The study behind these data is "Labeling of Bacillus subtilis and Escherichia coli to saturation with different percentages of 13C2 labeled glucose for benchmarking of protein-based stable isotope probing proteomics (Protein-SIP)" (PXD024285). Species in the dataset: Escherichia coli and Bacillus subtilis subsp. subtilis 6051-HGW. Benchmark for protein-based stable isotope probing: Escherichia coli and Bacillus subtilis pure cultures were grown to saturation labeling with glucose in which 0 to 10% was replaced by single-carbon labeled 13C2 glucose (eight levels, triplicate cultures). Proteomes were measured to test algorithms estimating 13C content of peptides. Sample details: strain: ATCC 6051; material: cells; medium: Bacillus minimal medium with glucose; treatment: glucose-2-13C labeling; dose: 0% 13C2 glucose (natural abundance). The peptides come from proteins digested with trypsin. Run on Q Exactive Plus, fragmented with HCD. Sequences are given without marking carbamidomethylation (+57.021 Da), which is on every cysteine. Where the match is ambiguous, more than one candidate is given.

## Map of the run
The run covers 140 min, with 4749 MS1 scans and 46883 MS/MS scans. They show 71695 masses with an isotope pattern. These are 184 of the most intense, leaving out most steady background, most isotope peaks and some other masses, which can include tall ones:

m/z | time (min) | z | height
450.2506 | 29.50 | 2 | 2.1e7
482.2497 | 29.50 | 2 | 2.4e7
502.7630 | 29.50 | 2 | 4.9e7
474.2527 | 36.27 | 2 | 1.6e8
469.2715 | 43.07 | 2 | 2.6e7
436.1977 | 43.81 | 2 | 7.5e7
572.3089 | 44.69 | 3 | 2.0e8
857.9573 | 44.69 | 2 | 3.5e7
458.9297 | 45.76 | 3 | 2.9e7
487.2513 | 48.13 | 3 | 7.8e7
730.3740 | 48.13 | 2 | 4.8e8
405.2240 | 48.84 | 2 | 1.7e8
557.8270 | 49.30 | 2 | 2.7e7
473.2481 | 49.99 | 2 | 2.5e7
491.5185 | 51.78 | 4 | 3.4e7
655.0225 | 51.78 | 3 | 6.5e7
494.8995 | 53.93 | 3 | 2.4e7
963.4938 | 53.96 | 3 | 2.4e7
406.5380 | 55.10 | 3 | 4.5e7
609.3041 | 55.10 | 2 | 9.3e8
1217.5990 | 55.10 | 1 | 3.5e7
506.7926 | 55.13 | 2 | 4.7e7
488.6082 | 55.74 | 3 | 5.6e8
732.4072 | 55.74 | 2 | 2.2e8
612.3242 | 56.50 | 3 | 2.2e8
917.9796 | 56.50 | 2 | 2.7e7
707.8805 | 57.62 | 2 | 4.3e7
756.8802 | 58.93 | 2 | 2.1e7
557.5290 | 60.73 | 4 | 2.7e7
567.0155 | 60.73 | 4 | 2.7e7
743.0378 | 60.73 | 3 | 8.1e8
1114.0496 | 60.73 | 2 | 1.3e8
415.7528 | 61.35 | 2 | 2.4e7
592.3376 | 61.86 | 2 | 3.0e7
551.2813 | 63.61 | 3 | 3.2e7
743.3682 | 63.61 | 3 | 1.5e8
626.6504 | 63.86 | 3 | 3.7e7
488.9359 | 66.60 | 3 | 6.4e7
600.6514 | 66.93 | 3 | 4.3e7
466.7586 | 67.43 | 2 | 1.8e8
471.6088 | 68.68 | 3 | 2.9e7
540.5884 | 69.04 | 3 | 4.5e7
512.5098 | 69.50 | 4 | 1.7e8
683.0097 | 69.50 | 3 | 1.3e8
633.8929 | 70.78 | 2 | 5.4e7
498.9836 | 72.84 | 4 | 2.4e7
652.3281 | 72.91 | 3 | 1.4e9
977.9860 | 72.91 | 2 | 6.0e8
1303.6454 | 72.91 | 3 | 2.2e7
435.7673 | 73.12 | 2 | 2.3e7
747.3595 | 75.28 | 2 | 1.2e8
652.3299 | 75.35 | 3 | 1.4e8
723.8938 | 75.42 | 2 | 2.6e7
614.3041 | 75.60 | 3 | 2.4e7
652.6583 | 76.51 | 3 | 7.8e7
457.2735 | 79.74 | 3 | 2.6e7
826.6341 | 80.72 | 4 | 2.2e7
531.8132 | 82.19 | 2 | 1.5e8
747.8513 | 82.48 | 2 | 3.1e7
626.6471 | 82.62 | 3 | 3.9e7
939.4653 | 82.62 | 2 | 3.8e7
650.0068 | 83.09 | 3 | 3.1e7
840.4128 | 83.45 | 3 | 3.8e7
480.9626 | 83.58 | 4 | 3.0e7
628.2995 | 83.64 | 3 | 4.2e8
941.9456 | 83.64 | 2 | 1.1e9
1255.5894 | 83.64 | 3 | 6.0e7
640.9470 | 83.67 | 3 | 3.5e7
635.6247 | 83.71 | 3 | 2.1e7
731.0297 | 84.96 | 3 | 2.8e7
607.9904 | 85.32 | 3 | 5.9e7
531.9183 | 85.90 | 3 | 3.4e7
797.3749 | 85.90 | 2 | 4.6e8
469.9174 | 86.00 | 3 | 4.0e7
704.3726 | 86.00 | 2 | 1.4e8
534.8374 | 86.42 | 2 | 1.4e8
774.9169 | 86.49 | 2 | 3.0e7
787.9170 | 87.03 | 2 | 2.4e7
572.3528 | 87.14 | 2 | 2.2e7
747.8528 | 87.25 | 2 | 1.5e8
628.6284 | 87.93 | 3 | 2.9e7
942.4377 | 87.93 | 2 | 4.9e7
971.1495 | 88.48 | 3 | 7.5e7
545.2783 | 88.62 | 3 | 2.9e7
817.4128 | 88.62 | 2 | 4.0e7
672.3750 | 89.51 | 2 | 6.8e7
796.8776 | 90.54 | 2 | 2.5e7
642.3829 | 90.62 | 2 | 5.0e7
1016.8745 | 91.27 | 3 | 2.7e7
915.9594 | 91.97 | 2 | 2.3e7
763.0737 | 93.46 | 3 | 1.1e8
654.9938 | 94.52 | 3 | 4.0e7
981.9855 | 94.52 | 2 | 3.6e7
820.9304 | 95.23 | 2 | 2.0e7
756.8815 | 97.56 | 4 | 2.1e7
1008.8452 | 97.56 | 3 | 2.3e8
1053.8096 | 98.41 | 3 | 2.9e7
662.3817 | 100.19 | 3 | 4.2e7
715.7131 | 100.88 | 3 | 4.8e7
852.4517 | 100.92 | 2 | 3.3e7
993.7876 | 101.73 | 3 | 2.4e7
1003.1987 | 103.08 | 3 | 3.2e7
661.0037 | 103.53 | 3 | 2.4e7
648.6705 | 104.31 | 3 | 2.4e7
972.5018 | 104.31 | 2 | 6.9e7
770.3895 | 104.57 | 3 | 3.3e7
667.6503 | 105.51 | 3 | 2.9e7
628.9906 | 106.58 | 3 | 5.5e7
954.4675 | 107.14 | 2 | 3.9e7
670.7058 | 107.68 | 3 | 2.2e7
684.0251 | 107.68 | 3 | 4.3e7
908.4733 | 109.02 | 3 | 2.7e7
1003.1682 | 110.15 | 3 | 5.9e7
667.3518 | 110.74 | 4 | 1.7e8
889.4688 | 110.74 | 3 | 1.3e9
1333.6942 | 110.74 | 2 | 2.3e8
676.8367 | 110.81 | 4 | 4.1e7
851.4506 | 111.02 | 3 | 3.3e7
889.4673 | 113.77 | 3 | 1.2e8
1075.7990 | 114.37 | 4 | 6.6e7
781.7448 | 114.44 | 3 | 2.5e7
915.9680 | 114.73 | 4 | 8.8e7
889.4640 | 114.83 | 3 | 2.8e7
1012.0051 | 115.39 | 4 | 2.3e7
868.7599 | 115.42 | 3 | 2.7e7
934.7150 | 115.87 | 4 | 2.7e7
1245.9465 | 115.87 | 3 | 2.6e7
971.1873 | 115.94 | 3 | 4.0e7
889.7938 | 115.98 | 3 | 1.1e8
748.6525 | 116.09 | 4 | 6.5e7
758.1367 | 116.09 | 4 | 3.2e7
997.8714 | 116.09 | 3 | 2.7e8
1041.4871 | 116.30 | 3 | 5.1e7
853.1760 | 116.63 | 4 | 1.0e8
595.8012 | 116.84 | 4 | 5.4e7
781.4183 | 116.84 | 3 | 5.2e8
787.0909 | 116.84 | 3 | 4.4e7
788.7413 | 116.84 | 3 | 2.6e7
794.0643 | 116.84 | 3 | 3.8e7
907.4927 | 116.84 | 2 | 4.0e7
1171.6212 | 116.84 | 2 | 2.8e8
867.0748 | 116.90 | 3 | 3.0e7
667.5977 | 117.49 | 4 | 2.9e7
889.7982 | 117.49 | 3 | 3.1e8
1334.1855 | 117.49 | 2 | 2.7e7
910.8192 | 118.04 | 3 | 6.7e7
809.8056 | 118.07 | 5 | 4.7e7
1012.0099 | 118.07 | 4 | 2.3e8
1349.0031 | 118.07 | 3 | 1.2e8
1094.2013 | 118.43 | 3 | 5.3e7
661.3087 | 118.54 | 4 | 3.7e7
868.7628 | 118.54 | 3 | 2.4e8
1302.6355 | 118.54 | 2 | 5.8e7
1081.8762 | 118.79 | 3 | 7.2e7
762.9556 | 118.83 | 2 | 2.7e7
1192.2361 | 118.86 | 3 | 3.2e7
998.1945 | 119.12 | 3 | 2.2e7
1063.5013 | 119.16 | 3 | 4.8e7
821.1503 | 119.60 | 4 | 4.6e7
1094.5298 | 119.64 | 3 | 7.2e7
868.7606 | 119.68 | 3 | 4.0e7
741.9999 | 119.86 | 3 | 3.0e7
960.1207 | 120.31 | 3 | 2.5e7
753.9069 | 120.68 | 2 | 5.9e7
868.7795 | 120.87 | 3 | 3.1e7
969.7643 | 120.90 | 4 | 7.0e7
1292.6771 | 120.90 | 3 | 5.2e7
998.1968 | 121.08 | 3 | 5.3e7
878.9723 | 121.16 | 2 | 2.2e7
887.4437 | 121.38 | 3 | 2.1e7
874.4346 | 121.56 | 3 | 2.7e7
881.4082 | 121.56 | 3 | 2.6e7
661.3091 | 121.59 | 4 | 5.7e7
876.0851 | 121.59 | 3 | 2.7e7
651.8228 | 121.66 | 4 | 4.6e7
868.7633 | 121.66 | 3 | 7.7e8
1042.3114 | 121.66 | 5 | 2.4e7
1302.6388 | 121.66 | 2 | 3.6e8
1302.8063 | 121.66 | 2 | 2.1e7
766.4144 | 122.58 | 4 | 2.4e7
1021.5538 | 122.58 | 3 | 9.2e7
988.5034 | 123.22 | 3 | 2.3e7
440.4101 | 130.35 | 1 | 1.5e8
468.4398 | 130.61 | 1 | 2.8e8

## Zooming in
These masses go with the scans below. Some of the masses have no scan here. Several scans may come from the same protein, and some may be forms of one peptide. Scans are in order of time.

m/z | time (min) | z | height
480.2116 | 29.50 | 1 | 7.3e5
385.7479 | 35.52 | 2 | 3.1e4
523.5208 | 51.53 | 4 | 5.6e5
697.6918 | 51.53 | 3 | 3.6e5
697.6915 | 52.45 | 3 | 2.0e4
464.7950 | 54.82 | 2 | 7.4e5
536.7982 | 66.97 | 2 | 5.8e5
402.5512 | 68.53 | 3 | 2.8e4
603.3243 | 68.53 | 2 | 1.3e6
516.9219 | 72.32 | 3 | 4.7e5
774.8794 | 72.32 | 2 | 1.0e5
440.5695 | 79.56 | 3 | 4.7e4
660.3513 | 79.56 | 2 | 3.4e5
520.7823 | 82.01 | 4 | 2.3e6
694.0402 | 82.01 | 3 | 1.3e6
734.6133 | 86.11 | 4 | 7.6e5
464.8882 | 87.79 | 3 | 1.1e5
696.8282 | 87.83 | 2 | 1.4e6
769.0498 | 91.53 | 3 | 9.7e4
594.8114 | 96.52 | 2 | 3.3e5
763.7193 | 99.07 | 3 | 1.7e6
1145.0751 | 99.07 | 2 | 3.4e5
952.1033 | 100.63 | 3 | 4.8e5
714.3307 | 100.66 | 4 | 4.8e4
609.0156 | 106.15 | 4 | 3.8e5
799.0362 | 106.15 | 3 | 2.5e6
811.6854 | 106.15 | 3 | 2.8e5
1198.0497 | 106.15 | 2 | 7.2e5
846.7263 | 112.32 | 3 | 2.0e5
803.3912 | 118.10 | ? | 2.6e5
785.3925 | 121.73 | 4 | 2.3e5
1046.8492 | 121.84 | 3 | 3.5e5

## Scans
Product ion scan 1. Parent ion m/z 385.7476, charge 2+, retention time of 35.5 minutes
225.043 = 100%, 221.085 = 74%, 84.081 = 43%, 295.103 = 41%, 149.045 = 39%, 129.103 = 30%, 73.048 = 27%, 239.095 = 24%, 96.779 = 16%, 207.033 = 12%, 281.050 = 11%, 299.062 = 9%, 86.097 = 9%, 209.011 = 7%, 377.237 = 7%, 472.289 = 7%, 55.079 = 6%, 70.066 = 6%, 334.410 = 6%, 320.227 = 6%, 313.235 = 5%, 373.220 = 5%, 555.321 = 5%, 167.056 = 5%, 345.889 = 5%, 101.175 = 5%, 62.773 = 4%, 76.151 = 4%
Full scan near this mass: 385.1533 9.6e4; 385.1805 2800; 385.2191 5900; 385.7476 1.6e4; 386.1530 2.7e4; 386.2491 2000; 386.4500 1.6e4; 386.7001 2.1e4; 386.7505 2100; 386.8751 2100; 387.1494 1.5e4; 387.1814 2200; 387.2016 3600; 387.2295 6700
Marked peaks:
| m/z | ion |
|---|---|
| 373.220 | y3 |
| 472.289 | y4 |
| 377.237 | parent-NH3 2+ |
| 70.066 | Imm-P |
| 84.081 | Imm-K-NH3 |
| 86.097 | Imm-L/I |
Potential peptides:
* KGIVPTR (90%)
Protein: Uncharacterized protein YpbS (ypbS, P54160)

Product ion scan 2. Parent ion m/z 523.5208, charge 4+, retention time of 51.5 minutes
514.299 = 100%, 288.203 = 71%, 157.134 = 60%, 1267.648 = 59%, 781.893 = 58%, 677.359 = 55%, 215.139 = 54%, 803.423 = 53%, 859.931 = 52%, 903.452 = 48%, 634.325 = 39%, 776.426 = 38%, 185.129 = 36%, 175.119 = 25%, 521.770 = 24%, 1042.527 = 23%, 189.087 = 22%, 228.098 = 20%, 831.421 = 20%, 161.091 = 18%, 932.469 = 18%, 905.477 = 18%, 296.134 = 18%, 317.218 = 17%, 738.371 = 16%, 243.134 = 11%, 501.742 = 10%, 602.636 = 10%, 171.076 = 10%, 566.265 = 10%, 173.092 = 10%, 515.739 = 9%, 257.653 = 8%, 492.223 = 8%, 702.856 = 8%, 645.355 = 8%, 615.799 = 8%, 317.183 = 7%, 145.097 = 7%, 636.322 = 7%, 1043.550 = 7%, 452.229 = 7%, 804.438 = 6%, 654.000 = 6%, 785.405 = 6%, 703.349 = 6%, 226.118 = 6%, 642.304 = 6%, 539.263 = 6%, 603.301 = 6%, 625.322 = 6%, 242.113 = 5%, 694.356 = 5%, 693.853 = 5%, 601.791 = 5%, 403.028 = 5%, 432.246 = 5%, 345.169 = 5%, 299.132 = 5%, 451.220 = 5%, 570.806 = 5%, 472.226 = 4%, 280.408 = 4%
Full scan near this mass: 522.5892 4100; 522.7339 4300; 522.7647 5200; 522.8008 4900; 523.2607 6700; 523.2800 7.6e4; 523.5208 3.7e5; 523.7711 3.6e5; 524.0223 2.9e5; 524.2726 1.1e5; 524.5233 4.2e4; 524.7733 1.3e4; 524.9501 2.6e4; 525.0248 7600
Marked peaks:
| m/z | ion |
|---|---|
| 175.119 | y1 |
| 288.203 | y2 |
| 514.299 | y4 |
| 257.653 | y4 2+ |
| 677.359 | y5 |
| 776.426 | y6 |
| 905.477 | y7 |
| 1042.527 | y8 |
| 521.770 | y8 2+ |
| 1267.648 | y10 |
| 634.325 | y10 2+ |
| 702.856 | y11 2+ |
| 738.371 | y12 2+ |
| 781.893 | y13 2+ |
| 831.421 | y14 2+ |
| 859.931 | y15 2+ |
| 903.452 | y16 2+ |
| 602.636 | y16 3+ |
| 452.229 | y16 4+ |
| 636.322 | y17 3+ |
| 185.129 | b2 |
| 625.322 | y10-H2O 2+ |
| 693.853 | y11-H2O 2+ |
| 157.134 | a2 |
| 145.097 | internal-AT-CO |
| 161.091 | internal-TS-CO |
| 171.076 | internal-TS-H2O |
| 173.092 | internal-AT |
| 189.087 | internal-TS |
| 215.139 | internal-EI-CO |
| 226.118 | internal-PQ |
| 243.134 | internal-EI |
| 296.134 | internal-SAH |
| 492.223 | internal-PQHE |
| 694.356 | y11-H2O 2+ M+1 |
Potential peptides:
* LATSGVSAHPQHEVYPEIR (99%)
Protein: Transcriptional regulatory protein DegU (degU, P13800)

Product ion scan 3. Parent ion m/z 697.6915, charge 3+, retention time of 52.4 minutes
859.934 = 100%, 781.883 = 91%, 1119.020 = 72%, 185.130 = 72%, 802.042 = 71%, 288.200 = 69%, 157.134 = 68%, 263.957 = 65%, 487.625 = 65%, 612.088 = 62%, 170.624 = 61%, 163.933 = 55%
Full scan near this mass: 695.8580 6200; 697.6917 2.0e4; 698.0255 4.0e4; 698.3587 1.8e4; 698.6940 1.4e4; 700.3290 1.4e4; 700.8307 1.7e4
The same neutral mass as scan 2, at another charge. Shared peaks include that scan's b2, y2, y13 2+ and y15 2+.
Marked peaks:
| m/z | ion |
|---|---|
| 288.200 | y2 |
| 781.883 | y13 2+ |
| 859.934 | y15 2+ |
| 185.130 | b2 |
| 157.134 | a2 |
Potential peptides:
* LATSGVSAHPQHEVYPEIR (60%)
Protein: Transcriptional regulatory protein DegU (degU, P13800), if the peptide is right

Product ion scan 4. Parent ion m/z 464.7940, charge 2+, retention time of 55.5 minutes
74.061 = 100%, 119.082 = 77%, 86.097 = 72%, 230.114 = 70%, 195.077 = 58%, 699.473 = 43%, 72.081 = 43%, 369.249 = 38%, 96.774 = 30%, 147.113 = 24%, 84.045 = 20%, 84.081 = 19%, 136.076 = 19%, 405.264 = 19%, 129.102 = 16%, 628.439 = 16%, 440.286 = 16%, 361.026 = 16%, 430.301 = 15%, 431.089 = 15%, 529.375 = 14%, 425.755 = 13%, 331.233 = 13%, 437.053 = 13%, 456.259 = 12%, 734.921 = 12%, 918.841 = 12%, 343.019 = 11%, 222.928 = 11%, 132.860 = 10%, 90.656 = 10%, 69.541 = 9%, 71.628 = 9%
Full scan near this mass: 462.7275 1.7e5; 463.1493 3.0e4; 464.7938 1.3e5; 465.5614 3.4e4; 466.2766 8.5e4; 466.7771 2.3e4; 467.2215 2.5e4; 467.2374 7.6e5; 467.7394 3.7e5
Marked peaks:
| m/z | ion |
|---|---|
| 147.113 | y1 |
| 331.233 | y3 |
| 430.301 | y4 |
| 529.375 | y5 |
| 628.439 | y6 |
| 699.473 | y7 |
| 230.114 | b2 |
| 129.102 | y1-H2O |
| 74.061 | a1 |
| 369.249 | internal-AVVV |
| 72.081 | Imm-V |
| 84.045 | Imm-Q-NH3 |
| 84.081 | Imm-K-NH3 |
| 86.097 | Imm-L/I |
Potential peptides:
* TQAVVVAIK (99%)
Protein: Transcriptional regulatory protein DegU (degU, P13800)

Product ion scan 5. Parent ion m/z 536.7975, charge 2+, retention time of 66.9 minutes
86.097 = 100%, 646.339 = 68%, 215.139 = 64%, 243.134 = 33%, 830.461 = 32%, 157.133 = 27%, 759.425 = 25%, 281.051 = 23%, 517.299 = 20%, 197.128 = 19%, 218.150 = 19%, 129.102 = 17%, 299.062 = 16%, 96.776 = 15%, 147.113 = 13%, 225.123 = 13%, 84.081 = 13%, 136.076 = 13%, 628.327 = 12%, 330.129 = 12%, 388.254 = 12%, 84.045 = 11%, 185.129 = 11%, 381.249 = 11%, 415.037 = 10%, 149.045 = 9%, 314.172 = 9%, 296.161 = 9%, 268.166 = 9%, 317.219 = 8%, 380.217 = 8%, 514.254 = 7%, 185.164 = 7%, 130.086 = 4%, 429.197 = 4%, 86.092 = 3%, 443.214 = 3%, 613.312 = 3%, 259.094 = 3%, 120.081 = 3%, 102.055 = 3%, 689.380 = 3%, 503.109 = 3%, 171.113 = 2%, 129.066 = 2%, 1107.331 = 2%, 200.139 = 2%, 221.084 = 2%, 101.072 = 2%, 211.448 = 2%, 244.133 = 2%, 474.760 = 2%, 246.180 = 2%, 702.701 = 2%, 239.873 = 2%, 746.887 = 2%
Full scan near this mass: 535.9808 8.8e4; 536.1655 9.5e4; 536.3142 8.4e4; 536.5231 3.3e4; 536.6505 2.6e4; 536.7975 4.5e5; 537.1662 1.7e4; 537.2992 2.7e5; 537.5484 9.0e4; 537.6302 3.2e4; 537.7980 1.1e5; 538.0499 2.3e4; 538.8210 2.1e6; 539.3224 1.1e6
Marked peaks:
| m/z | ion |
|---|---|
| 147.113 | y1 |
| 218.150 | y2 |
| 317.219 | y3 |
| 388.254 | y4 |
| 517.299 | y5 |
| 646.339 | y6 |
| 759.425 | y7 |
| 380.217 | y7 2+ |
| 830.461 | y8 |
| 243.134 | b2 |
| 314.172 | b3 |
| 129.102 | y1-H2O |
| 130.086 | y1-NH3 |
| 200.139 | y2-H2O |
| 628.327 | y6-H2O |
| 225.123 | b2-H2O |
| 296.161 | b3-H2O |
| 102.055 | a1 |
| 215.139 | a2 |
| 157.133 | internal-LA-CO |
| 171.113 | internal-AV |
| 185.129 | internal-LA |
| 259.094 | internal-EE |
| 330.129 | internal-EEA |
| 429.197 | internal-EEAV |
| 443.214 | internal-AIEE |
| 84.045 | Imm-E-H2O |
| 84.081 | Imm-K-NH3 |
| 86.097 | Imm-L/I |
Potential peptides:
* ELAIEEAVAK (99%)
Protein: Uncharacterized protein YpbS (ypbS, P54160)

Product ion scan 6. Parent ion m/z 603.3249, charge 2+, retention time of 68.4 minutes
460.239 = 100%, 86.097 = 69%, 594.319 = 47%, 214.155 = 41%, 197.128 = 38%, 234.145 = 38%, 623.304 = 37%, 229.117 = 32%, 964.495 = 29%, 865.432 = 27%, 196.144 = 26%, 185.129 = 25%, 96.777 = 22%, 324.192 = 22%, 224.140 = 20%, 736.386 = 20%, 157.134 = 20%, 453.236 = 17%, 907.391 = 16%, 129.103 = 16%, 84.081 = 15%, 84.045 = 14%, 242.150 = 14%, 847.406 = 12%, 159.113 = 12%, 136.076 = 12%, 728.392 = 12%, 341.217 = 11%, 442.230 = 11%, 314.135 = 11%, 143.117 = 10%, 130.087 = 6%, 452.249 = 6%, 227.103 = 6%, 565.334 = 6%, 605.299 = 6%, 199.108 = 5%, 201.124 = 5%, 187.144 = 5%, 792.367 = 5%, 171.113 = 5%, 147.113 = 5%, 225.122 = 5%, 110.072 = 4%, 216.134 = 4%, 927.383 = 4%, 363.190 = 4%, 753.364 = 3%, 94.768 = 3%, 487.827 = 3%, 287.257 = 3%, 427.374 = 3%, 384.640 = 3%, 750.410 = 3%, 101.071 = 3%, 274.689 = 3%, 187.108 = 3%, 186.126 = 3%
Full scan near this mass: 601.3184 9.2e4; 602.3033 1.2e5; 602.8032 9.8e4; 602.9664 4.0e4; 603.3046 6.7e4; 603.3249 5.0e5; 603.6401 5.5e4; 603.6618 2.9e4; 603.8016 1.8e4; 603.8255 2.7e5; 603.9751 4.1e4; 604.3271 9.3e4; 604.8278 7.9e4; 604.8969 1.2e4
Marked peaks:
| m/z | ion |
|---|---|
| 147.113 | y1 |
| 234.145 | y2 |
| 363.190 | y3 |
| 460.239 | y4 |
| 623.304 | y5 |
| 736.386 | y6 |
| 865.432 | y7 |
| 964.495 | y8 |
| 242.150 | b2 |
| 341.217 | b3 |
| 129.103 | y1-H2O |
| 130.087 | y1-NH3 |
| 216.134 | y2-H2O |
| 442.230 | y4-H2O |
| 224.140 | b2-H2O |
| 225.122 | b2-NH3 |
| 324.192 | b3-NH3 |
| 452.249 | b4-H2O |
| 453.236 | b4-NH3 |
| 565.334 | b5-H2O |
| 728.392 | b6-H2O |
| 101.071 | a1 |
| 214.155 | a2 |
| 594.319 | parent-H2O 2+ |
| 199.108 | internal-PE-CO |
| 201.124 | internal-VE-CO |
| 227.103 | internal-PE |
| 229.117 | internal-VE |
| 314.135 | internal-PES |
| 84.045 | Imm-E-H2O |
| 84.081 | Imm-K-NH3 |
| 86.097 | Imm-L/I |
| 136.076 | Imm-Y |
Potential peptides:
* QLVELYPESK (99%)
Protein: Transcriptional regulatory protein DegU (degU, P13800)

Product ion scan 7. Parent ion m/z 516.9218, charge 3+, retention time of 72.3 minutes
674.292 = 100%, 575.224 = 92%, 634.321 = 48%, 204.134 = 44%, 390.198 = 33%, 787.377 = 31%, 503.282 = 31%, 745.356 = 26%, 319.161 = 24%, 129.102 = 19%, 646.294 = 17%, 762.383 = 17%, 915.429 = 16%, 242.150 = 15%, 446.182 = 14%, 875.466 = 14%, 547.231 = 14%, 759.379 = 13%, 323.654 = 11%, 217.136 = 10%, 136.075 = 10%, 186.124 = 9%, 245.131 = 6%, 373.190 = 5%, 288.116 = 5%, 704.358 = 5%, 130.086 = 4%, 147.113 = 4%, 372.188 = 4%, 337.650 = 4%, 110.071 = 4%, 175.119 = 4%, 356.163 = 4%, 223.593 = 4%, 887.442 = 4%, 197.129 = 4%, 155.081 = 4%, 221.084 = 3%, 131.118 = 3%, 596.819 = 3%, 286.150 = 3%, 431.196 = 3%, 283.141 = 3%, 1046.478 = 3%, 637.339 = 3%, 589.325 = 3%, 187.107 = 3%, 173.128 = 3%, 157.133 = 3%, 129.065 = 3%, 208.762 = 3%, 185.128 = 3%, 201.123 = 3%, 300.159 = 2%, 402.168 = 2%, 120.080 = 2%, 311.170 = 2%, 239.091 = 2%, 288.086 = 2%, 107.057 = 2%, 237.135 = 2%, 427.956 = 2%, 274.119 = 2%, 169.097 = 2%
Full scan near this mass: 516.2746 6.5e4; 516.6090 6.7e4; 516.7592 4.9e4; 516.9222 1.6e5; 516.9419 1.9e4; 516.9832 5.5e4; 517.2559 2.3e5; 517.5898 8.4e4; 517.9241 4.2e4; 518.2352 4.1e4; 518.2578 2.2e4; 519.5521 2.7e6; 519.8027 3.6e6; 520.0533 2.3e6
Marked peaks:
| m/z | ion |
|---|---|
| 147.113 | y1 |
| 204.134 | y2 |
| 319.161 | y3 |
| 390.198 | y4 |
| 503.282 | y5 |
| 634.321 | y6 |
| 762.383 | y7 |
| 875.466 | y8 |
| 286.150 | b2 |
| 446.182 | b3 |
| 223.593 | b3 2+ |
| 575.224 | b4 |
| 288.116 | b4 2+ |
| 674.292 | b5 |
| 337.650 | b5 2+ |
| 787.377 | b6 |
| 915.429 | b7 |
| 1046.478 | b8 |
| 129.102 | y1-H2O |
| 130.086 | y1-NH3 |
| 186.124 | y2-H2O |
| 187.107 | y2-NH3 |
| 372.188 | y4-H2O |
| 745.356 | y7-NH3 |
| 547.231 | a4 |
| 646.294 | a5 |
| 759.379 | a6 |
| 887.442 | a7 |
| 157.133 | internal-LA-CO |
| 185.128 | internal-LA |
| 217.136 | internal-ML-CO |
| 242.150 | internal-LQ |
| 245.131 | internal-ML |
| 373.190 | internal-LQM |
| 431.196 | internal-MLAD |
Potential peptides:
* RECEVLQMLADGK (99%)
Protein: Transcriptional regulatory protein DegU (degU, P13800)

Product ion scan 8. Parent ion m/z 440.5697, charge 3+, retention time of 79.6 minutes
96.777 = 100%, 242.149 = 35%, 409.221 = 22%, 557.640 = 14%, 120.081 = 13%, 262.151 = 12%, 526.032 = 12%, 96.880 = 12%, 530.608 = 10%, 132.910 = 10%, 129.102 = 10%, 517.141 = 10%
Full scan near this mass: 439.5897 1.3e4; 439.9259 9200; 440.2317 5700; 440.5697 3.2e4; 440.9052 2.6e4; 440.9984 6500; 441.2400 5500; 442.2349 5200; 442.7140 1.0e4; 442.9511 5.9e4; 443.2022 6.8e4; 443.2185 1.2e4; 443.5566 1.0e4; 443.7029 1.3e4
Marked peaks:
| m/z | ion |
|---|---|
| 262.151 | y2 |
| 409.221 | y3 |
| 242.149 | b2 |
| 120.081 | Imm-F |
Potential peptides:
* IQLAEDLQFSR (90%)
Protein: Uncharacterized oxidoreductase YcsN (ycsN, P42972)

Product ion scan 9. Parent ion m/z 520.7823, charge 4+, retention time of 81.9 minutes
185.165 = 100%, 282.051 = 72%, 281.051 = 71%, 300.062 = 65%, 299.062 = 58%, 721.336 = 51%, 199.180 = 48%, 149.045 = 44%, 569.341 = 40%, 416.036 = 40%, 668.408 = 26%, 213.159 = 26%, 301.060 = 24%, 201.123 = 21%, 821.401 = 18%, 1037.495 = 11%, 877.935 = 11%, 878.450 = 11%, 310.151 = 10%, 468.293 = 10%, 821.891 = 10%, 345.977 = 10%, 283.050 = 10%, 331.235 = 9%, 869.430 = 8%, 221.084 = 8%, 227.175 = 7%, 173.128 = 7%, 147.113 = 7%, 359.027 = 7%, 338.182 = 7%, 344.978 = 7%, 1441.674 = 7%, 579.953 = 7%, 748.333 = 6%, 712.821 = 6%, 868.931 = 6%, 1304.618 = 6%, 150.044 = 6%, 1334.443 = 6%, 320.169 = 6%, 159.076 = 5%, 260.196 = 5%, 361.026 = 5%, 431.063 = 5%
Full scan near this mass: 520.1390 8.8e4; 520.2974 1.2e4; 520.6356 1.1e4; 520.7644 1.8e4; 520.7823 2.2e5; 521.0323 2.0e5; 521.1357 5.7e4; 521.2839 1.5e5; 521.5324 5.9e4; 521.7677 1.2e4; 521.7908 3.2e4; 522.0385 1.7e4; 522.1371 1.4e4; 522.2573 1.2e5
Marked peaks:
| m/z | ion |
|---|---|
| 147.113 | y1 |
| 260.196 | y2 |
| 331.235 | y3 |
| 468.293 | y4 |
| 569.341 | y5 |
| 668.408 | y6 |
| 1304.618 | y11 |
| 1441.674 | y12 |
| 721.336 | y12 2+ |
| 821.401 | y14 2+ |
| 877.935 | y15 2+ |
| 213.159 | b2 |
| 712.821 | y12-NH3 2+ |
| 868.931 | y15-H2O 2+ |
| 869.430 | y15-NH3 2+ |
| 185.165 | a2 |
| 310.151 | internal-THA |
| 320.169 | internal-SIH-H2O |
| 338.182 | internal-SIH |
Potential peptides:
* VIILSIHDDENYVTHALK (99%)
Protein: Transcriptional regulatory protein DegU (degU, P13800)

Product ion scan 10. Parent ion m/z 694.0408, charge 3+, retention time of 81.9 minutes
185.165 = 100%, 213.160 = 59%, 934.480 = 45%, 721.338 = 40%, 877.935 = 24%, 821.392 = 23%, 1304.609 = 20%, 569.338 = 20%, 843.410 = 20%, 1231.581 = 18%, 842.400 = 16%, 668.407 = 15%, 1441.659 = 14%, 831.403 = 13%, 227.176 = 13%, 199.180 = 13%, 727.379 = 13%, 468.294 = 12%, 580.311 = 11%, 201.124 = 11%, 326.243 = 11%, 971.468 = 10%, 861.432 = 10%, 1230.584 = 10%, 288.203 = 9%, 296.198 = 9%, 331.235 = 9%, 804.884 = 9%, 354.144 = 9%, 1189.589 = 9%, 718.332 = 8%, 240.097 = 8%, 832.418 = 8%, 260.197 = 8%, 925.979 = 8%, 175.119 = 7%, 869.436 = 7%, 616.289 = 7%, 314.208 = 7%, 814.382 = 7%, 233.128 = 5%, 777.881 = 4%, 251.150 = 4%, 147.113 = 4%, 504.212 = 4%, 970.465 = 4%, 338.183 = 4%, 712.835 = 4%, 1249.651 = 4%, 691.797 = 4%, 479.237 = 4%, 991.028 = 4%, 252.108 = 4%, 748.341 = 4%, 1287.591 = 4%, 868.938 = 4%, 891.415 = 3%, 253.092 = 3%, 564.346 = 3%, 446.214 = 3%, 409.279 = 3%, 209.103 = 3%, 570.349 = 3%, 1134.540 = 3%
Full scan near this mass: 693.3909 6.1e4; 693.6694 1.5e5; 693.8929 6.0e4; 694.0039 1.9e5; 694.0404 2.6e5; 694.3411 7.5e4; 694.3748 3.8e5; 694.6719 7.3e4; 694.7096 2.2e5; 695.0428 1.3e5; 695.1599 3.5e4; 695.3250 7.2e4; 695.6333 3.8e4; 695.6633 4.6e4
Same neutral mass as scan 9, in a different charge state and at about the same time. Shared peaks include scan 9's y4, y5, y6, y11, y12, y12 2+, y14 2+ and y15 2+.
Marked peaks:
| m/z | ion |
|---|---|
| 147.113 | y1 |
| 260.197 | y2 |
| 331.235 | y3 |
| 468.294 | y4 |
| 569.338 | y5 |
| 668.407 | y6 |
| 1189.589 | y10 |
| 1304.609 | y11 |
| 1441.659 | y12 |
| 721.338 | y12 2+ |
| 777.881 | y13 2+ |
| 821.392 | y14 2+ |
| 877.935 | y15 2+ |
| 934.480 | y16 2+ |
| 991.028 | y17 2+ |
| 213.160 | b2 |
| 326.243 | b3 |
| 1249.651 | b11 |
| 314.208 | y3-NH3 |
| 1287.591 | y11-NH3 |
| 712.835 | y12-NH3 2+ |
| 868.938 | y15-H2O 2+ |
| 869.436 | y15-NH3 2+ |
| 925.979 | y16-NH3 2+ |
| 185.165 | a2 |
| 199.180 | internal-II-CO |
| 201.124 | internal-LS |
| 209.103 | internal-HA |
| 227.176 | internal-II |
| 251.150 | internal-IH |
| 253.092 | internal-HD |
| 338.183 | internal-SIH |
Potential peptides:
* VIILSIHDDENYVTHALK (99%)
Protein: Transcriptional regulatory protein DegU (degU, P13800)
Probable second peptide in the scan: EQNLNHLPYQDFYEIR (3+, m/z 693.67): y1 175.119, y2 288.203, y4 580.311, y5 727.379, y6 842.400, y7 970.465, y9 1230.584

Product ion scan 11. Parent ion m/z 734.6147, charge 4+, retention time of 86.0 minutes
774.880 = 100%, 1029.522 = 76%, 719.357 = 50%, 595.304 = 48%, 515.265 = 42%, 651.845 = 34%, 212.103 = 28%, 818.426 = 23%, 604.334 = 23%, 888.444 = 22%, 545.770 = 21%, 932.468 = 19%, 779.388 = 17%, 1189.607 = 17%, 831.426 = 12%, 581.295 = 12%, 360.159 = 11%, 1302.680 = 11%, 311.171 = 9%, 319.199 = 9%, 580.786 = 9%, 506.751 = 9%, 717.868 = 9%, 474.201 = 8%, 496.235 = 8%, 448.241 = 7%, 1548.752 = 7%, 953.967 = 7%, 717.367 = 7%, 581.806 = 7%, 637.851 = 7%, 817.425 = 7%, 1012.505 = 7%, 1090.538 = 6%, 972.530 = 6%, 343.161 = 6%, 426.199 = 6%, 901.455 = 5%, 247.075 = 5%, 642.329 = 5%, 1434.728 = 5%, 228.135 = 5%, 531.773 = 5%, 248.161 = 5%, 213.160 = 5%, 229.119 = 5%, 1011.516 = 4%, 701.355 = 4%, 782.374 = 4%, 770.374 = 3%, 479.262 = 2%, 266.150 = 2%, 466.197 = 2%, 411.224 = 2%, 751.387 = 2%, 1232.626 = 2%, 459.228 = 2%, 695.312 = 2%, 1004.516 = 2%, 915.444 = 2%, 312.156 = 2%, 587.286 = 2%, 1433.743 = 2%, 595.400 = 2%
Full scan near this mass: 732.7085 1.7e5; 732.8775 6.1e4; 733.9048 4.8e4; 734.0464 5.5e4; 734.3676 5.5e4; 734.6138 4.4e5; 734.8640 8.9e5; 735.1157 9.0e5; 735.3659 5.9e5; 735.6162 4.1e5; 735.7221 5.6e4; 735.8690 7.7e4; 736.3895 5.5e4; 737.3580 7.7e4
Marked peaks:
| m/z | ion |
|---|---|
| 248.161 | y2 |
| 319.199 | y3 |
| 448.241 | y4 |
| 604.334 | y6 |
| 719.357 | y7 |
| 818.426 | y8 |
| 932.468 | y9 |
| 1029.522 | y10 |
| 515.265 | y10 2+ |
| 580.786 | y11 2+ |
| 213.160 | b2 |
| 479.262 | b4 |
| 642.329 | b5 |
| 779.388 | b6 |
| 496.235 | b8 2+ |
| 1090.538 | b9 |
| 545.770 | b9 2+ |
| 1189.607 | b10 |
| 595.304 | b10 2+ |
| 1302.680 | b11 |
| 651.845 | b11 2+ |
| 717.367 | b12 2+ |
| 1548.752 | b13 |
| 774.880 | b13 2+ |
| 831.426 | b14 2+ |
| 888.444 | b15 2+ |
| 953.967 | b16 2+ |
| 915.444 | y9-NH3 |
| 1011.516 | y10-H2O |
| 1012.505 | y10-NH3 |
| 506.751 | y10-NH3 2+ |
| 751.387 | a6 |
| 212.103 | internal-PN |
| 228.135 | internal-IN |
| 229.119 | internal-VE |
| 247.075 | internal-MD |
| 311.171 | internal-PNV |
| 312.156 | internal-PDV |
| 343.161 | internal-DIN |
| 360.159 | internal-IMD |
| 411.224 | internal-PDVV |
| 426.199 | internal-PNVN(+0.98) |
| 459.228 | internal-VIMD |
| 474.201 | internal-MDIN |
| 717.868 | b12 2+ M+1 |
Potential peptides:
* IVEHYHPDVVIMDINMPNVN(+0.98)GVEATK (99%)
Protein: Transcriptional regulatory protein DegU (degU, P13800)

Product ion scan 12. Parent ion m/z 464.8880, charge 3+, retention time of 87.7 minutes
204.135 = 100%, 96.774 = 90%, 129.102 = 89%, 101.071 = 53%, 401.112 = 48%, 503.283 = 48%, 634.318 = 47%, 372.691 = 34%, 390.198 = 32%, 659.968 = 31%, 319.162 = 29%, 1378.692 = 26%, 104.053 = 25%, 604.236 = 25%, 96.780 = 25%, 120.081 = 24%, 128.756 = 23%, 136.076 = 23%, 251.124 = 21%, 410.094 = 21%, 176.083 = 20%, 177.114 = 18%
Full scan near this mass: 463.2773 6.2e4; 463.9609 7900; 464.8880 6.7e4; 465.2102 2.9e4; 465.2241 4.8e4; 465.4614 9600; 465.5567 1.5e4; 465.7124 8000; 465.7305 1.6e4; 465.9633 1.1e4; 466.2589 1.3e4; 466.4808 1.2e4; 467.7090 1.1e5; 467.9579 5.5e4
Against scan 7, the neutral mass is about 156.10 Da lighter. Recurring here: scan 7's y2, y3, y4, y5 and y6.
Marked peaks:
| m/z | ion |
|---|---|
| 204.135 | y2 |
| 319.162 | y3 |
| 390.198 | y4 |
| 503.283 | y5 |
| 634.318 | y6 |
| 129.102 | y1-H2O |
| 372.691 | y7-H2O 2+ |
| 401.112 | b3-H2O |
| 101.071 | Imm-Q |
| 104.053 | Imm-M |
Potential peptides:
* ECEVLQMLADGK (90%)
Protein: Transcriptional regulatory protein DegU (degU, P13800)

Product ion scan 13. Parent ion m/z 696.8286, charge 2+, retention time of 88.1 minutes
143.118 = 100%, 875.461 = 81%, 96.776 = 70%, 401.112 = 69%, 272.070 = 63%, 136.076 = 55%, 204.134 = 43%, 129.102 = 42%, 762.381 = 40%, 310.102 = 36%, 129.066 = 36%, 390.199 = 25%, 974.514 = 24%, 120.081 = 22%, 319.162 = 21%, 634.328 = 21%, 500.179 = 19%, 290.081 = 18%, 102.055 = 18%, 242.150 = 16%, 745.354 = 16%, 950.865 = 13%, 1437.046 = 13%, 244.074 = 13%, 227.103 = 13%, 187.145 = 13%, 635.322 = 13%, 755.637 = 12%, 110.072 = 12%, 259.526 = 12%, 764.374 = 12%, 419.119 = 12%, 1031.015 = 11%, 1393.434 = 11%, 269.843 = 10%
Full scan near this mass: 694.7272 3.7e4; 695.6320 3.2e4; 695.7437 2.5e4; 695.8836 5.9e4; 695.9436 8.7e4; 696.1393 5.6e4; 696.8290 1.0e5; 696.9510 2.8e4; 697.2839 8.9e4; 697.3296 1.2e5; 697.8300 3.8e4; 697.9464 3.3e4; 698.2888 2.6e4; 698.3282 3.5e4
The same neutral mass as scan 12, at another charge and at about the same time. Recurring here: that scan's y2, y3, y4 and y6.
Marked peaks:
| m/z | ion |
|---|---|
| 204.134 | y2 |
| 319.162 | y3 |
| 390.199 | y4 |
| 634.328 | y6 |
| 762.381 | y7 |
| 875.461 | y8 |
| 290.081 | b2 |
| 419.119 | b3 |
| 129.102 | y1-H2O |
| 745.354 | y7-NH3 |
| 272.070 | b2-H2O |
| 401.112 | b3-H2O |
| 500.179 | b4-H2O |
| 102.055 | a1 |
| 242.150 | internal-LQ |
Potential peptides:
* ECEVLQMLADGK (99%)
Protein: Transcriptional regulatory protein DegU (degU, P13800)

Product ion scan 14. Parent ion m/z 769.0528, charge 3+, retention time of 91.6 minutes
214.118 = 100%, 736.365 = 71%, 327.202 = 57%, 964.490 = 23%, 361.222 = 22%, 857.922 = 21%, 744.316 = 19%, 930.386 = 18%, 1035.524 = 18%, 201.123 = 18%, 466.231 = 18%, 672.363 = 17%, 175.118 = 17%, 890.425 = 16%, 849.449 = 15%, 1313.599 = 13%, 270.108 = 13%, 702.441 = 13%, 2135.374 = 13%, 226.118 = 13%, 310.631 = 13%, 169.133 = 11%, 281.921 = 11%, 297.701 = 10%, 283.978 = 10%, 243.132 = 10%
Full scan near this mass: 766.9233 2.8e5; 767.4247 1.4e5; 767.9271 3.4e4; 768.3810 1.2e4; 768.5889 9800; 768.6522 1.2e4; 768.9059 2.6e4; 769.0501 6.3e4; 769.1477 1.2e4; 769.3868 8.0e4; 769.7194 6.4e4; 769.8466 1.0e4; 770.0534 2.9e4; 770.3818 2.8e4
Marked peaks:
| m/z | ion |
|---|---|
| 175.118 | y1 |
| 361.222 | y3 |
| 736.365 | y6 |
| 849.449 | y7 |
| 964.490 | y8 |
| 1035.524 | y9 |
| 1313.599 | y11 |
| 214.118 | b2 |
| 327.202 | b3 |
| 672.363 | y6-CH4SO |
| 201.123 | internal-VT |
| 243.132 | internal-IE |
| 270.108 | internal-PDG |
| 466.231 | internal-PDGPV |
Potential peptides:
* VNIVTPDGPVYDADIEM(+15.99)VSVR (90%)
Protein: ATP synthase epsilon chain (atpC, P37812)

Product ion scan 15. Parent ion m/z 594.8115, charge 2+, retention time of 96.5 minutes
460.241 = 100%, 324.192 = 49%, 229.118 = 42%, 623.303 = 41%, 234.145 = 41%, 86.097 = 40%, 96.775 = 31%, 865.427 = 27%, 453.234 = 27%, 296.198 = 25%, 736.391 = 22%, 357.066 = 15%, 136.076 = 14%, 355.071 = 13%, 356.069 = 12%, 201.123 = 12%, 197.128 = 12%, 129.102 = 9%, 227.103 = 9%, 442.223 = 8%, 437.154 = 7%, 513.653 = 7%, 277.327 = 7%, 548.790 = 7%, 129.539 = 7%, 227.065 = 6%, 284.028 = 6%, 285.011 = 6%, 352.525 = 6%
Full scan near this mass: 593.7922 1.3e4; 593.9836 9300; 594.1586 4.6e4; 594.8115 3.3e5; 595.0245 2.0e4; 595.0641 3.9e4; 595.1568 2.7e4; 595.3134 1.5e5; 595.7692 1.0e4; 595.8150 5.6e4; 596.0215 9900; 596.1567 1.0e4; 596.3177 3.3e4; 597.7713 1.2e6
Against scan 6, this peptide measures about 17.03 Da lighter. The peaks in common include that scan's y2, y4, y5, y6 and y7. Moved by the same mass: scan 6's b3 to 324.192.
Marked peaks:
| m/z | ion |
|---|---|
| 234.145 | y2 |
| 460.241 | y4 |
| 623.303 | y5 |
| 736.391 | y6 |
| 865.427 | y7 |
| 324.192 | b3 |
| 453.234 | b4 |
| 129.102 | y1-H2O |
| 197.128 | a2 |
| 296.198 | a3 |
| 201.123 | internal-VE-CO |
| 227.103 | internal-PE |
| 229.118 | internal-VE |
| 86.097 | Imm-L/I |
| 136.076 | Imm-Y |
Potential peptides:
* (-17.03)-QLVELYPESK (99%)
Protein: Transcriptional regulatory protein DegU (degU, P13800)

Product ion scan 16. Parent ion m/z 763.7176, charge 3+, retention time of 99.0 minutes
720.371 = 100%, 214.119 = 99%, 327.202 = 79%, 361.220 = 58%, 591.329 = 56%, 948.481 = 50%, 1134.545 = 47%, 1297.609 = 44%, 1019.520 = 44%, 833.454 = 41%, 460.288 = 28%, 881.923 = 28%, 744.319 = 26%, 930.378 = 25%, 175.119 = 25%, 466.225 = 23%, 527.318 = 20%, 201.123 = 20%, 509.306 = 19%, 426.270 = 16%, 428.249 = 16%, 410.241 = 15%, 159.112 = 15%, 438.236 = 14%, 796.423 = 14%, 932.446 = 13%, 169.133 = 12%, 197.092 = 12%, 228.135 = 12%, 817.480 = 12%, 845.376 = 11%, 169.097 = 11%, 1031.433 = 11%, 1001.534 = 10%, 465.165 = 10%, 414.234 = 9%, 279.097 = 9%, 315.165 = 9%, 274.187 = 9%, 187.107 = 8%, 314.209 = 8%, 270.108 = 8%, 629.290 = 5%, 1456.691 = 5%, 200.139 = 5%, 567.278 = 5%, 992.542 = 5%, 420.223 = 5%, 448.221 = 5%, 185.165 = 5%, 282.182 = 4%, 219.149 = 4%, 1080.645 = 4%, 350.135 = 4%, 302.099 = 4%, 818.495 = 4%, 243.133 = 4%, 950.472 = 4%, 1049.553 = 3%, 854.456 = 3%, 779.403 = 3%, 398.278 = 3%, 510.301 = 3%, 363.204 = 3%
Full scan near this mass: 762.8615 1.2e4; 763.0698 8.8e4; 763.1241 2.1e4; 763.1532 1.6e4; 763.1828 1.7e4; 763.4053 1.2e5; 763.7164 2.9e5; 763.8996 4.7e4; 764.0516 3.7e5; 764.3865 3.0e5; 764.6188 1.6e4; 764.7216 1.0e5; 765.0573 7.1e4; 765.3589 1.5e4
Relative to scan 14, the neutral mass is about 16.01 Da lighter. Recurring here: that scan's b2, b3, y1 and y3. Moved by the same mass: scan 14's y6 to 720.371, y7 to 833.454, y8 to 948.481, y9 to 1019.520, y11 to 1297.609.
Marked peaks:
| m/z | ion |
|---|---|
| 175.119 | y1 |
| 274.187 | y2 |
| 361.220 | y3 |
| 460.288 | y4 |
| 591.329 | y5 |
| 720.371 | y6 |
| 833.454 | y7 |
| 948.481 | y8 |
| 1019.520 | y9 |
| 1134.545 | y10 |
| 1297.609 | y11 |
| 881.923 | y16 2+ |
| 932.446 | y17 2+ |
| 214.119 | b2 |
| 327.202 | b3 |
| 426.270 | b4 |
| 527.318 | b5 |
| 796.423 | b8 |
| 992.542 | b10 |
| 1456.691 | b14 |
| 197.092 | b2-NH3 |
| 509.306 | b5-H2O |
| 398.278 | a4 |
| 159.112 | internal-VS-CO |
| 169.097 | internal-VS-H2O |
| 187.107 | internal-VS |
| 200.139 | internal-NI-CO |
| 201.123 | internal-VT |
| 228.135 | internal-NI |
| 243.133 | internal-IE |
| 270.108 | internal-PDG |
| 279.097 | internal-YD |
| 302.099 | internal-DAD |
| 314.209 | internal-IVT |
| 350.135 | internal-YDA |
| 428.249 | internal-NIVT |
| 465.165 | internal-YDAD |
| 629.290 | internal-PDGPVY |
Potential peptides:
* VNIVTPDGPVYDADIEMVSVR (99%)
Protein: ATP synthase epsilon chain (atpC, P37812)

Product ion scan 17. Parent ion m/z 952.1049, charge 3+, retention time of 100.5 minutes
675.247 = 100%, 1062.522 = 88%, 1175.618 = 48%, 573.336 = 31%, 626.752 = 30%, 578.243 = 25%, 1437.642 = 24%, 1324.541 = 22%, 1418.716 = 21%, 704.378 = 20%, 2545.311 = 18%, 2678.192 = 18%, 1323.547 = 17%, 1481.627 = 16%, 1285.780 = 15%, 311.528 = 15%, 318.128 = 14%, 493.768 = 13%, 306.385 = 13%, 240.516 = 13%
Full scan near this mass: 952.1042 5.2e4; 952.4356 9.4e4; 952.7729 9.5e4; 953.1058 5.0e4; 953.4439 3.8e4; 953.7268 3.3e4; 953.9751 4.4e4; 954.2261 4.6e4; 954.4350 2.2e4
Marked peaks:
| m/z | ion |
|---|---|
| 573.336 | y5 |
| 704.378 | y6 |
| 1062.522 | y9 |
| 1175.618 | y10 |
| 1418.716 | y12 |
| 675.247 | b5 |
| 626.752 | b10 2+ |
| 1323.547 | b11 |
| 1324.541 | b11 M+1 |
Potential peptides:
* CRNDEPYTTDAINEITEQMNQLAK (90%)
Protein: Uncharacterized protein YpbS (ypbS, P54160)

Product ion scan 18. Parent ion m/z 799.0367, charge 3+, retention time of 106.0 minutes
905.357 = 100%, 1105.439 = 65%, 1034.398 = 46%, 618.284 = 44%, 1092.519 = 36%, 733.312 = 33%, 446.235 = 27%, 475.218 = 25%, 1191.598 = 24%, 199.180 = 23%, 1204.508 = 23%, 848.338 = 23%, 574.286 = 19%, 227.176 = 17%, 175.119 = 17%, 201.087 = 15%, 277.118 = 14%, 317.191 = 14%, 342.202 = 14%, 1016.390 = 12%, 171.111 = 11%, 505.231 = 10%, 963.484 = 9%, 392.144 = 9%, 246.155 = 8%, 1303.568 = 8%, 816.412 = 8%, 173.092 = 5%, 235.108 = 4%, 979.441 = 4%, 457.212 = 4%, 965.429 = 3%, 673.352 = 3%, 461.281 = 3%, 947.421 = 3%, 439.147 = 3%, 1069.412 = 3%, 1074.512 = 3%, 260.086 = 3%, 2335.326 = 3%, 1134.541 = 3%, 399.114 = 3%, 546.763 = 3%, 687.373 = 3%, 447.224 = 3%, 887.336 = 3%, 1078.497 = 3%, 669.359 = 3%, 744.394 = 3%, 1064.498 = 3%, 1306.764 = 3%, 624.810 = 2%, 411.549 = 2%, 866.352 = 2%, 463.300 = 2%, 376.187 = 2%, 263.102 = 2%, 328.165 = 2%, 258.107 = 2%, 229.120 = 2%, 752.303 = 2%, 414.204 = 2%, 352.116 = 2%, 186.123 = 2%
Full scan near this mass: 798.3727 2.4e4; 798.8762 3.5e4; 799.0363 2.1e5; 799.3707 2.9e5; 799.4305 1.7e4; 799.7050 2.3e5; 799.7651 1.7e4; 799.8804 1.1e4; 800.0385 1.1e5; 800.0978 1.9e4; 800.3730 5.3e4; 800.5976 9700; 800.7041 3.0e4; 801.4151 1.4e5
Marked peaks:
| m/z | ion |
|---|---|
| 175.119 | y1 |
| 246.155 | y2 |
| 317.191 | y3 |
| 446.235 | y4 |
| 618.284 | y6 |
| 733.312 | y7 |
| 848.338 | y8 |
| 905.357 | y9 |
| 1034.398 | y10 |
| 1105.439 | y11 |
| 1204.508 | y12 |
| 1303.568 | y13 |
| 227.176 | b2 |
| 342.202 | b3 |
| 816.412 | b7 |
| 963.484 | b8 |
| 1092.519 | b9 |
| 1191.598 | b10 |
| 1016.390 | y10-H2O |
| 1074.512 | b9-H2O |
| 199.180 | a2 |
| 171.111 | internal-VA |
| 173.092 | internal-AE-CO |
| 201.087 | internal-AE |
| 229.120 | internal-LD |
| 235.108 | internal-DF-CO |
| 258.107 | internal-AEG |
| 263.102 | internal-DF |
| 277.118 | internal-FE |
| 376.187 | internal-LDF |
| 392.144 | internal-DFE |
| 475.218 | internal-FEPT |
| 505.231 | internal-LDFE |
| 574.286 | internal-PTFEV |
| 673.352 | internal-PTFEVV |
Potential peptides:
* ILDFEPTFEVVAEGDDGDEAAR (99%)
Protein: Transcriptional regulatory protein DegU (degU, P13800)

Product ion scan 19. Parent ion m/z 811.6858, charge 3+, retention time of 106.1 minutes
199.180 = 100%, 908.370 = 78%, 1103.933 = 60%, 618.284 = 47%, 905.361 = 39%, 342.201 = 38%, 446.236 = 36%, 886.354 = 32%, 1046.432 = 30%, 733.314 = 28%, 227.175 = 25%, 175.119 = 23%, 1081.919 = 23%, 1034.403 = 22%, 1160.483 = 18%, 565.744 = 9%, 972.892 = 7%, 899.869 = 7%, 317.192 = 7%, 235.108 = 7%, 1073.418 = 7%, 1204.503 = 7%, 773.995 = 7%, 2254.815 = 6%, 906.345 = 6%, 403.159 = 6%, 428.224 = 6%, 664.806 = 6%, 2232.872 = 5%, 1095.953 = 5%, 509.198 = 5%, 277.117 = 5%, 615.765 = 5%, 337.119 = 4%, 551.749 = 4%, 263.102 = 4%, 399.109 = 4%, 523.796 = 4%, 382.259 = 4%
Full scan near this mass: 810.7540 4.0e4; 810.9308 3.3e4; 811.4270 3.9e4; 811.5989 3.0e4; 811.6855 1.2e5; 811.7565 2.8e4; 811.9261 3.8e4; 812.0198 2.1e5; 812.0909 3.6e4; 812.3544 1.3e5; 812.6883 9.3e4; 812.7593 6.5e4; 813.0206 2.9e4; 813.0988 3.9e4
Against scan 18, this peptide measures about 37.95 Da heavier. The peaks in common include that scan's y1, y3, y4, y6, y7, y9, y10 and y12.
Marked peaks:
| m/z | ion |
|---|---|
| 175.119 | y1 |
| 317.192 | y3 |
| 446.236 | y4 |
| 618.284 | y6 |
| 733.314 | y7 |
| 905.361 | y9 |
| 1034.403 | y10 |
| 1204.503 | y12 |
| 908.370 | y17 2+ |
| 972.892 | y18 2+ |
| 1046.432 | y19 2+ |
| 1103.933 | y20 2+ |
| 1160.483 | y21 2+ |
| 773.995 | y21 3+ |
| 227.175 | b2 |
| 342.201 | b3 |
| 428.224 | y4-H2O |
| 199.180 | a2 |
| 235.108 | internal-DF-CO |
| 263.102 | internal-DF |
| 277.117 | internal-FE |
Potential peptides:
* ILDFEPTFEVVAEGDDGDEAAR with a calcium ion in place of two protons (+37.947 Da); the site is not settled (90%)
Protein: Transcriptional regulatory protein DegU (degU, P13800)

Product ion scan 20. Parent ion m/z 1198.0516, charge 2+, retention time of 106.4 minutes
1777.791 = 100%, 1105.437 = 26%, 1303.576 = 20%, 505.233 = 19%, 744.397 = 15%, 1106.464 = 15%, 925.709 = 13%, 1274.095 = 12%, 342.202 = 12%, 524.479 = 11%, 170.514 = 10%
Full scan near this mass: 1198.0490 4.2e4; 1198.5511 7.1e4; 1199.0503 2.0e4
Same neutral mass as scan 18, at another charge and at about the same time. The peaks in common include that scan's b3, y11 and y13.
Marked peaks:
| m/z | ion |
|---|---|
| 1105.437 | y11 |
| 1303.576 | y13 |
| 342.202 | b3 |
| 1777.791 | b16 |
| 505.233 | internal-LDFE |
Potential peptides:
* ILDFEPTFEVVAEGDDGDEAAR (60%)
Protein: Transcriptional regulatory protein DegU (degU, P13800), if the peptide is right

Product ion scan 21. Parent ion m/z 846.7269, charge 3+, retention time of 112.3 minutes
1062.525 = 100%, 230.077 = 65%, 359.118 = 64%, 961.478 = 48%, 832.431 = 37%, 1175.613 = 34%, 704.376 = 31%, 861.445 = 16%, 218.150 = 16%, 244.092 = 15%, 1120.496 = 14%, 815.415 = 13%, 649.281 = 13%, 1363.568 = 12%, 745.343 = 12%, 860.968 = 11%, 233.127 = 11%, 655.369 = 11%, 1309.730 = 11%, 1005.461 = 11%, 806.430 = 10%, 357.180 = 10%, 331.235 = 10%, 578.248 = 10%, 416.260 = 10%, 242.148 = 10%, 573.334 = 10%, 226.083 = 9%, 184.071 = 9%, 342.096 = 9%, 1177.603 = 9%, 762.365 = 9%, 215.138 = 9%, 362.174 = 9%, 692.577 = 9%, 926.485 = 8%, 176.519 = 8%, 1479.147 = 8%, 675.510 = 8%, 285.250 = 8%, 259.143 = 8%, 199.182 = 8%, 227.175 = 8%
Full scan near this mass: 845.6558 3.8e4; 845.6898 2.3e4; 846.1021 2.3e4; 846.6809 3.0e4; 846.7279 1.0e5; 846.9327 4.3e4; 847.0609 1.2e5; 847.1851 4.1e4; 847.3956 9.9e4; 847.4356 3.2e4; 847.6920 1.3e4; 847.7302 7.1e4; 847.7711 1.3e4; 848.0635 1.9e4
Relative to scan 17, the neutral mass is about 316.13 Da lighter. The peaks in common include that scan's y5, y6, y9 and y10. Shifted by that mass: scan 17's b5 to 359.118 (b3 here).
Marked peaks:
| m/z | ion |
|---|---|
| 218.150 | y2 |
| 331.235 | y3 |
| 573.334 | y5 |
| 704.376 | y6 |
| 832.431 | y7 |
| 961.478 | y8 |
| 1062.525 | y9 |
| 1175.613 | y10 |
| 230.077 | b2 |
| 359.118 | b3 |
| 1120.496 | b10 |
| 1363.568 | b12 |
| 815.415 | y7-NH3 |
| 342.096 | b3-NH3 |
| 215.138 | internal-IT |
| 226.083 | internal-NE-H2O |
| 242.148 | internal-QL |
| 244.092 | internal-NE |
| 357.180 | internal-INE |
| 362.174 | internal-PYT |
| 578.248 | internal-PYTTD |
| 649.281 | internal-PYTTDA |
Potential peptides:
* NDEPYTTDAINEITEQMNQLAK (99%)
Protein: Uncharacterized protein YpbS (ypbS, P54160)

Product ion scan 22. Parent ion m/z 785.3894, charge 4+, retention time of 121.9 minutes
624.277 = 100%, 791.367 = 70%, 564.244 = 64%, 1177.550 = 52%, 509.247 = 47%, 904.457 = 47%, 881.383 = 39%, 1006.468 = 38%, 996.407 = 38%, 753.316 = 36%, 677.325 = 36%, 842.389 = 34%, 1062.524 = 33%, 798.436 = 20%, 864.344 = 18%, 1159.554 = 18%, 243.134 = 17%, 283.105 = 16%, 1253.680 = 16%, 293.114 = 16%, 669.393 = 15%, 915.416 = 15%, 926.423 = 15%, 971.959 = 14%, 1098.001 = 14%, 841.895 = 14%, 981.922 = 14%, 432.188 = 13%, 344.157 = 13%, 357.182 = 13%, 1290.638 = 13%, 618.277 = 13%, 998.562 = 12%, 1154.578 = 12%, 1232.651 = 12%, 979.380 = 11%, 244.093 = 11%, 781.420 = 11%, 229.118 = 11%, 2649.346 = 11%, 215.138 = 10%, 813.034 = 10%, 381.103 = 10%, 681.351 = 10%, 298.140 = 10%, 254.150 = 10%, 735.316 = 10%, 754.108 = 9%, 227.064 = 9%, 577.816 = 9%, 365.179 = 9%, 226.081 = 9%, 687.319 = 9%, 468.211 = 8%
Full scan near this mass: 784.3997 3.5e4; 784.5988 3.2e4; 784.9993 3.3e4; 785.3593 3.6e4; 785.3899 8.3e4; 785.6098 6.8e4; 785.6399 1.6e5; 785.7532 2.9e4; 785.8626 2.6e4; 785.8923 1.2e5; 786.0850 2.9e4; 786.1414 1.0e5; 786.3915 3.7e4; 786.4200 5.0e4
Marked peaks:
| m/z | ion |
|---|---|
| 564.244 | y4 |
| 677.325 | y5 |
| 791.367 | y6 |
| 904.457 | y7 |
| 1062.524 | y9 |
| 1177.550 | y10 |
| 1290.638 | y11 |
| 669.393 | b6 |
| 798.436 | b7 |
| 1232.651 | b11 |
| 344.157 | internal-TNQ |
Potential peptides:
* LVTNQIELSAYELENMLDGTLNLCQEK (90%)
Protein: Uncharacterized oxidoreductase YcsN (ycsN, P42972)

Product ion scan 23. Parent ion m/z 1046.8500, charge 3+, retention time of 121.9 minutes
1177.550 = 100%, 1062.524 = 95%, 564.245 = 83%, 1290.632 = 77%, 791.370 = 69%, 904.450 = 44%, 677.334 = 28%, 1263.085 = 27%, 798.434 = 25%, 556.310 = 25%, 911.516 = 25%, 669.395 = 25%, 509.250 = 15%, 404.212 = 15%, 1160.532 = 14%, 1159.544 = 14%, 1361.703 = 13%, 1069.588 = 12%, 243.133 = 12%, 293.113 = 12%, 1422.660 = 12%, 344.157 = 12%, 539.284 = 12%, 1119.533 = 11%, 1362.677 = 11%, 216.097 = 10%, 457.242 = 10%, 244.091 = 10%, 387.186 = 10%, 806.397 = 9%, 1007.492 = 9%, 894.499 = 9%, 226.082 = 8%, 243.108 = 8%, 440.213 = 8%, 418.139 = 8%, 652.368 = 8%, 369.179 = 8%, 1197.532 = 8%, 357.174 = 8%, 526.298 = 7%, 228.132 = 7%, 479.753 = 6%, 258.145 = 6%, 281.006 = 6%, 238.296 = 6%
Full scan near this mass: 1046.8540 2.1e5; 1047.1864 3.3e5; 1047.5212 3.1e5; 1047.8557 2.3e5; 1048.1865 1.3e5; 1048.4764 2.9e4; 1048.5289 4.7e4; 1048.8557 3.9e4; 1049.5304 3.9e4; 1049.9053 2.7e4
Same neutral mass as scan 22, at another charge and at about the same time. The peaks in common include that scan's b7, y4, y5, y6, y7, y9, y10 and y11.
Marked peaks:
| m/z | ion |
|---|---|
| 404.212 | y3 |
| 564.245 | y4 |
| 677.334 | y5 |
| 791.370 | y6 |
| 904.450 | y7 |
| 1062.524 | y9 |
| 1177.550 | y10 |
| 1290.632 | y11 |
| 556.310 | b5 |
| 669.395 | b6 |
| 798.434 | b7 |
| 911.516 | b8 |
| 1069.588 | b10 |
| 1361.703 | b12 |
| 258.145 | y2-H2O |
| 387.186 | y3-NH3 |
| 1159.544 | y10-H2O |
| 1160.532 | y10-NH3 |
| 539.284 | b5-NH3 |
| 652.368 | b6-NH3 |
| 894.499 | b8-NH3 |
| 216.097 | internal-TN |
| 226.082 | internal-EN-H2O |
| 228.132 | internal-LN |
| 243.108 | internal-NQ |
| 243.133 | internal-IE |
| 244.091 | internal-EN |
| 293.113 | internal-YE |
| 344.157 | internal-TNQ |
| 357.174 | internal-LEN |
| 418.139 | internal-CQE |
| 457.242 | internal-TNQI |
Potential peptides:
* LVTNQIELSAYELENMLDGTLNLCQEK (99%)
Protein: Uncharacterized oxidoreductase YcsN (ycsN, P42972)

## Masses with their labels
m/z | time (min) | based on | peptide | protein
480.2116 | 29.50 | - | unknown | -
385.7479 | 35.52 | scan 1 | KGIVPTR | ypbS
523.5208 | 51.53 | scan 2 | LATSGVSAHPQHEVYPEIR | degU
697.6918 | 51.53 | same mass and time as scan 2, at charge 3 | LATSGVSAHPQHEVYPEIR | degU
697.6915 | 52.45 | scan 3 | LATSGVSAHPQHEVYPEIR (uncertain) | degU, if the peptide is right
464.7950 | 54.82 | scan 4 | TQAVVVAIK | degU
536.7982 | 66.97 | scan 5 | ELAIEEAVAK | ypbS
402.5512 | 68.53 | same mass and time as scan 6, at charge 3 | QLVELYPESK | degU
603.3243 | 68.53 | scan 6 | QLVELYPESK | degU
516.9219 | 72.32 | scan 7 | RECEVLQMLADGK | degU
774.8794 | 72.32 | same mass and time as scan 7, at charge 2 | RECEVLQMLADGK | degU
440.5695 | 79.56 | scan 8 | IQLAEDLQFSR | ycsN
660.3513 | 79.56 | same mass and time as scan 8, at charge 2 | IQLAEDLQFSR | ycsN
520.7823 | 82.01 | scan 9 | VIILSIHDDENYVTHALK | degU
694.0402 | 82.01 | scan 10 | VIILSIHDDENYVTHALK | degU
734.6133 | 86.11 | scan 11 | IVEHYHPDVVIMDINMPNVN(+0.98)GVEATK | degU
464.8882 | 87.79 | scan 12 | ECEVLQMLADGK | degU
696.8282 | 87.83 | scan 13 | ECEVLQMLADGK | degU
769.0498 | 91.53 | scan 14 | VNIVTPDGPVYDADIEM(+15.99)VSVR | atpC
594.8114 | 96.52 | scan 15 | (-17.03)-QLVELYPESK | degU
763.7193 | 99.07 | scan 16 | VNIVTPDGPVYDADIEMVSVR | atpC
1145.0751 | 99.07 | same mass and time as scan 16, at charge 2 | VNIVTPDGPVYDADIEMVSVR | atpC
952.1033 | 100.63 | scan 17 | CRNDEPYTTDAINEITEQMNQLAK | ypbS
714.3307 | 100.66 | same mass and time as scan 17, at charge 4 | CRNDEPYTTDAINEITEQMNQLAK | ypbS
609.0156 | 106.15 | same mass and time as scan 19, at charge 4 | ILDFEPTFEVVAEGDDGDEAAR with a calcium ion in place of two protons (+37.947 Da); the site is not settled | degU
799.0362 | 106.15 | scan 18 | ILDFEPTFEVVAEGDDGDEAAR | degU
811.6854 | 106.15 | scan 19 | ILDFEPTFEVVAEGDDGDEAAR + a calcium ion in place of two protons (+37.947 Da) (site open) | degU
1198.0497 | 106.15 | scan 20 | ILDFEPTFEVVAEGDDGDEAAR (uncertain) | degU, if the peptide is right
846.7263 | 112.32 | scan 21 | NDEPYTTDAINEITEQMNQLAK | ypbS
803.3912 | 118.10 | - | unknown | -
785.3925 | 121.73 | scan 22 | LVTNQIELSAYELENMLDGTLNLCQEK | ycsN
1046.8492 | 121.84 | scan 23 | LVTNQIELSAYELENMLDGTLNLCQEK | ycsN

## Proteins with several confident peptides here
- Scans 1, 5, 17 and 21: 4 peptides of Uncharacterized protein YpbS (ypbS, P54160). These scans cover residues 30-70 of its 85 residues.
- Scans 2, 4, 6, 7, 9, 10, 11, 12, 13, 15, 18 and 19: 8 peptides of Transcriptional regulatory protein DegU (degU, P13800). These scans cover residues 22-97, 142-160, 169-181 and 214-222 of its 229 residues. Scans 3 and 20 may belong here too.
- Scans 8, 22 and 23: 2 peptides of Uncharacterized oxidoreductase YcsN (ycsN, P42972). These scans cover residues 4-14 and 176-202 of its 300 residues.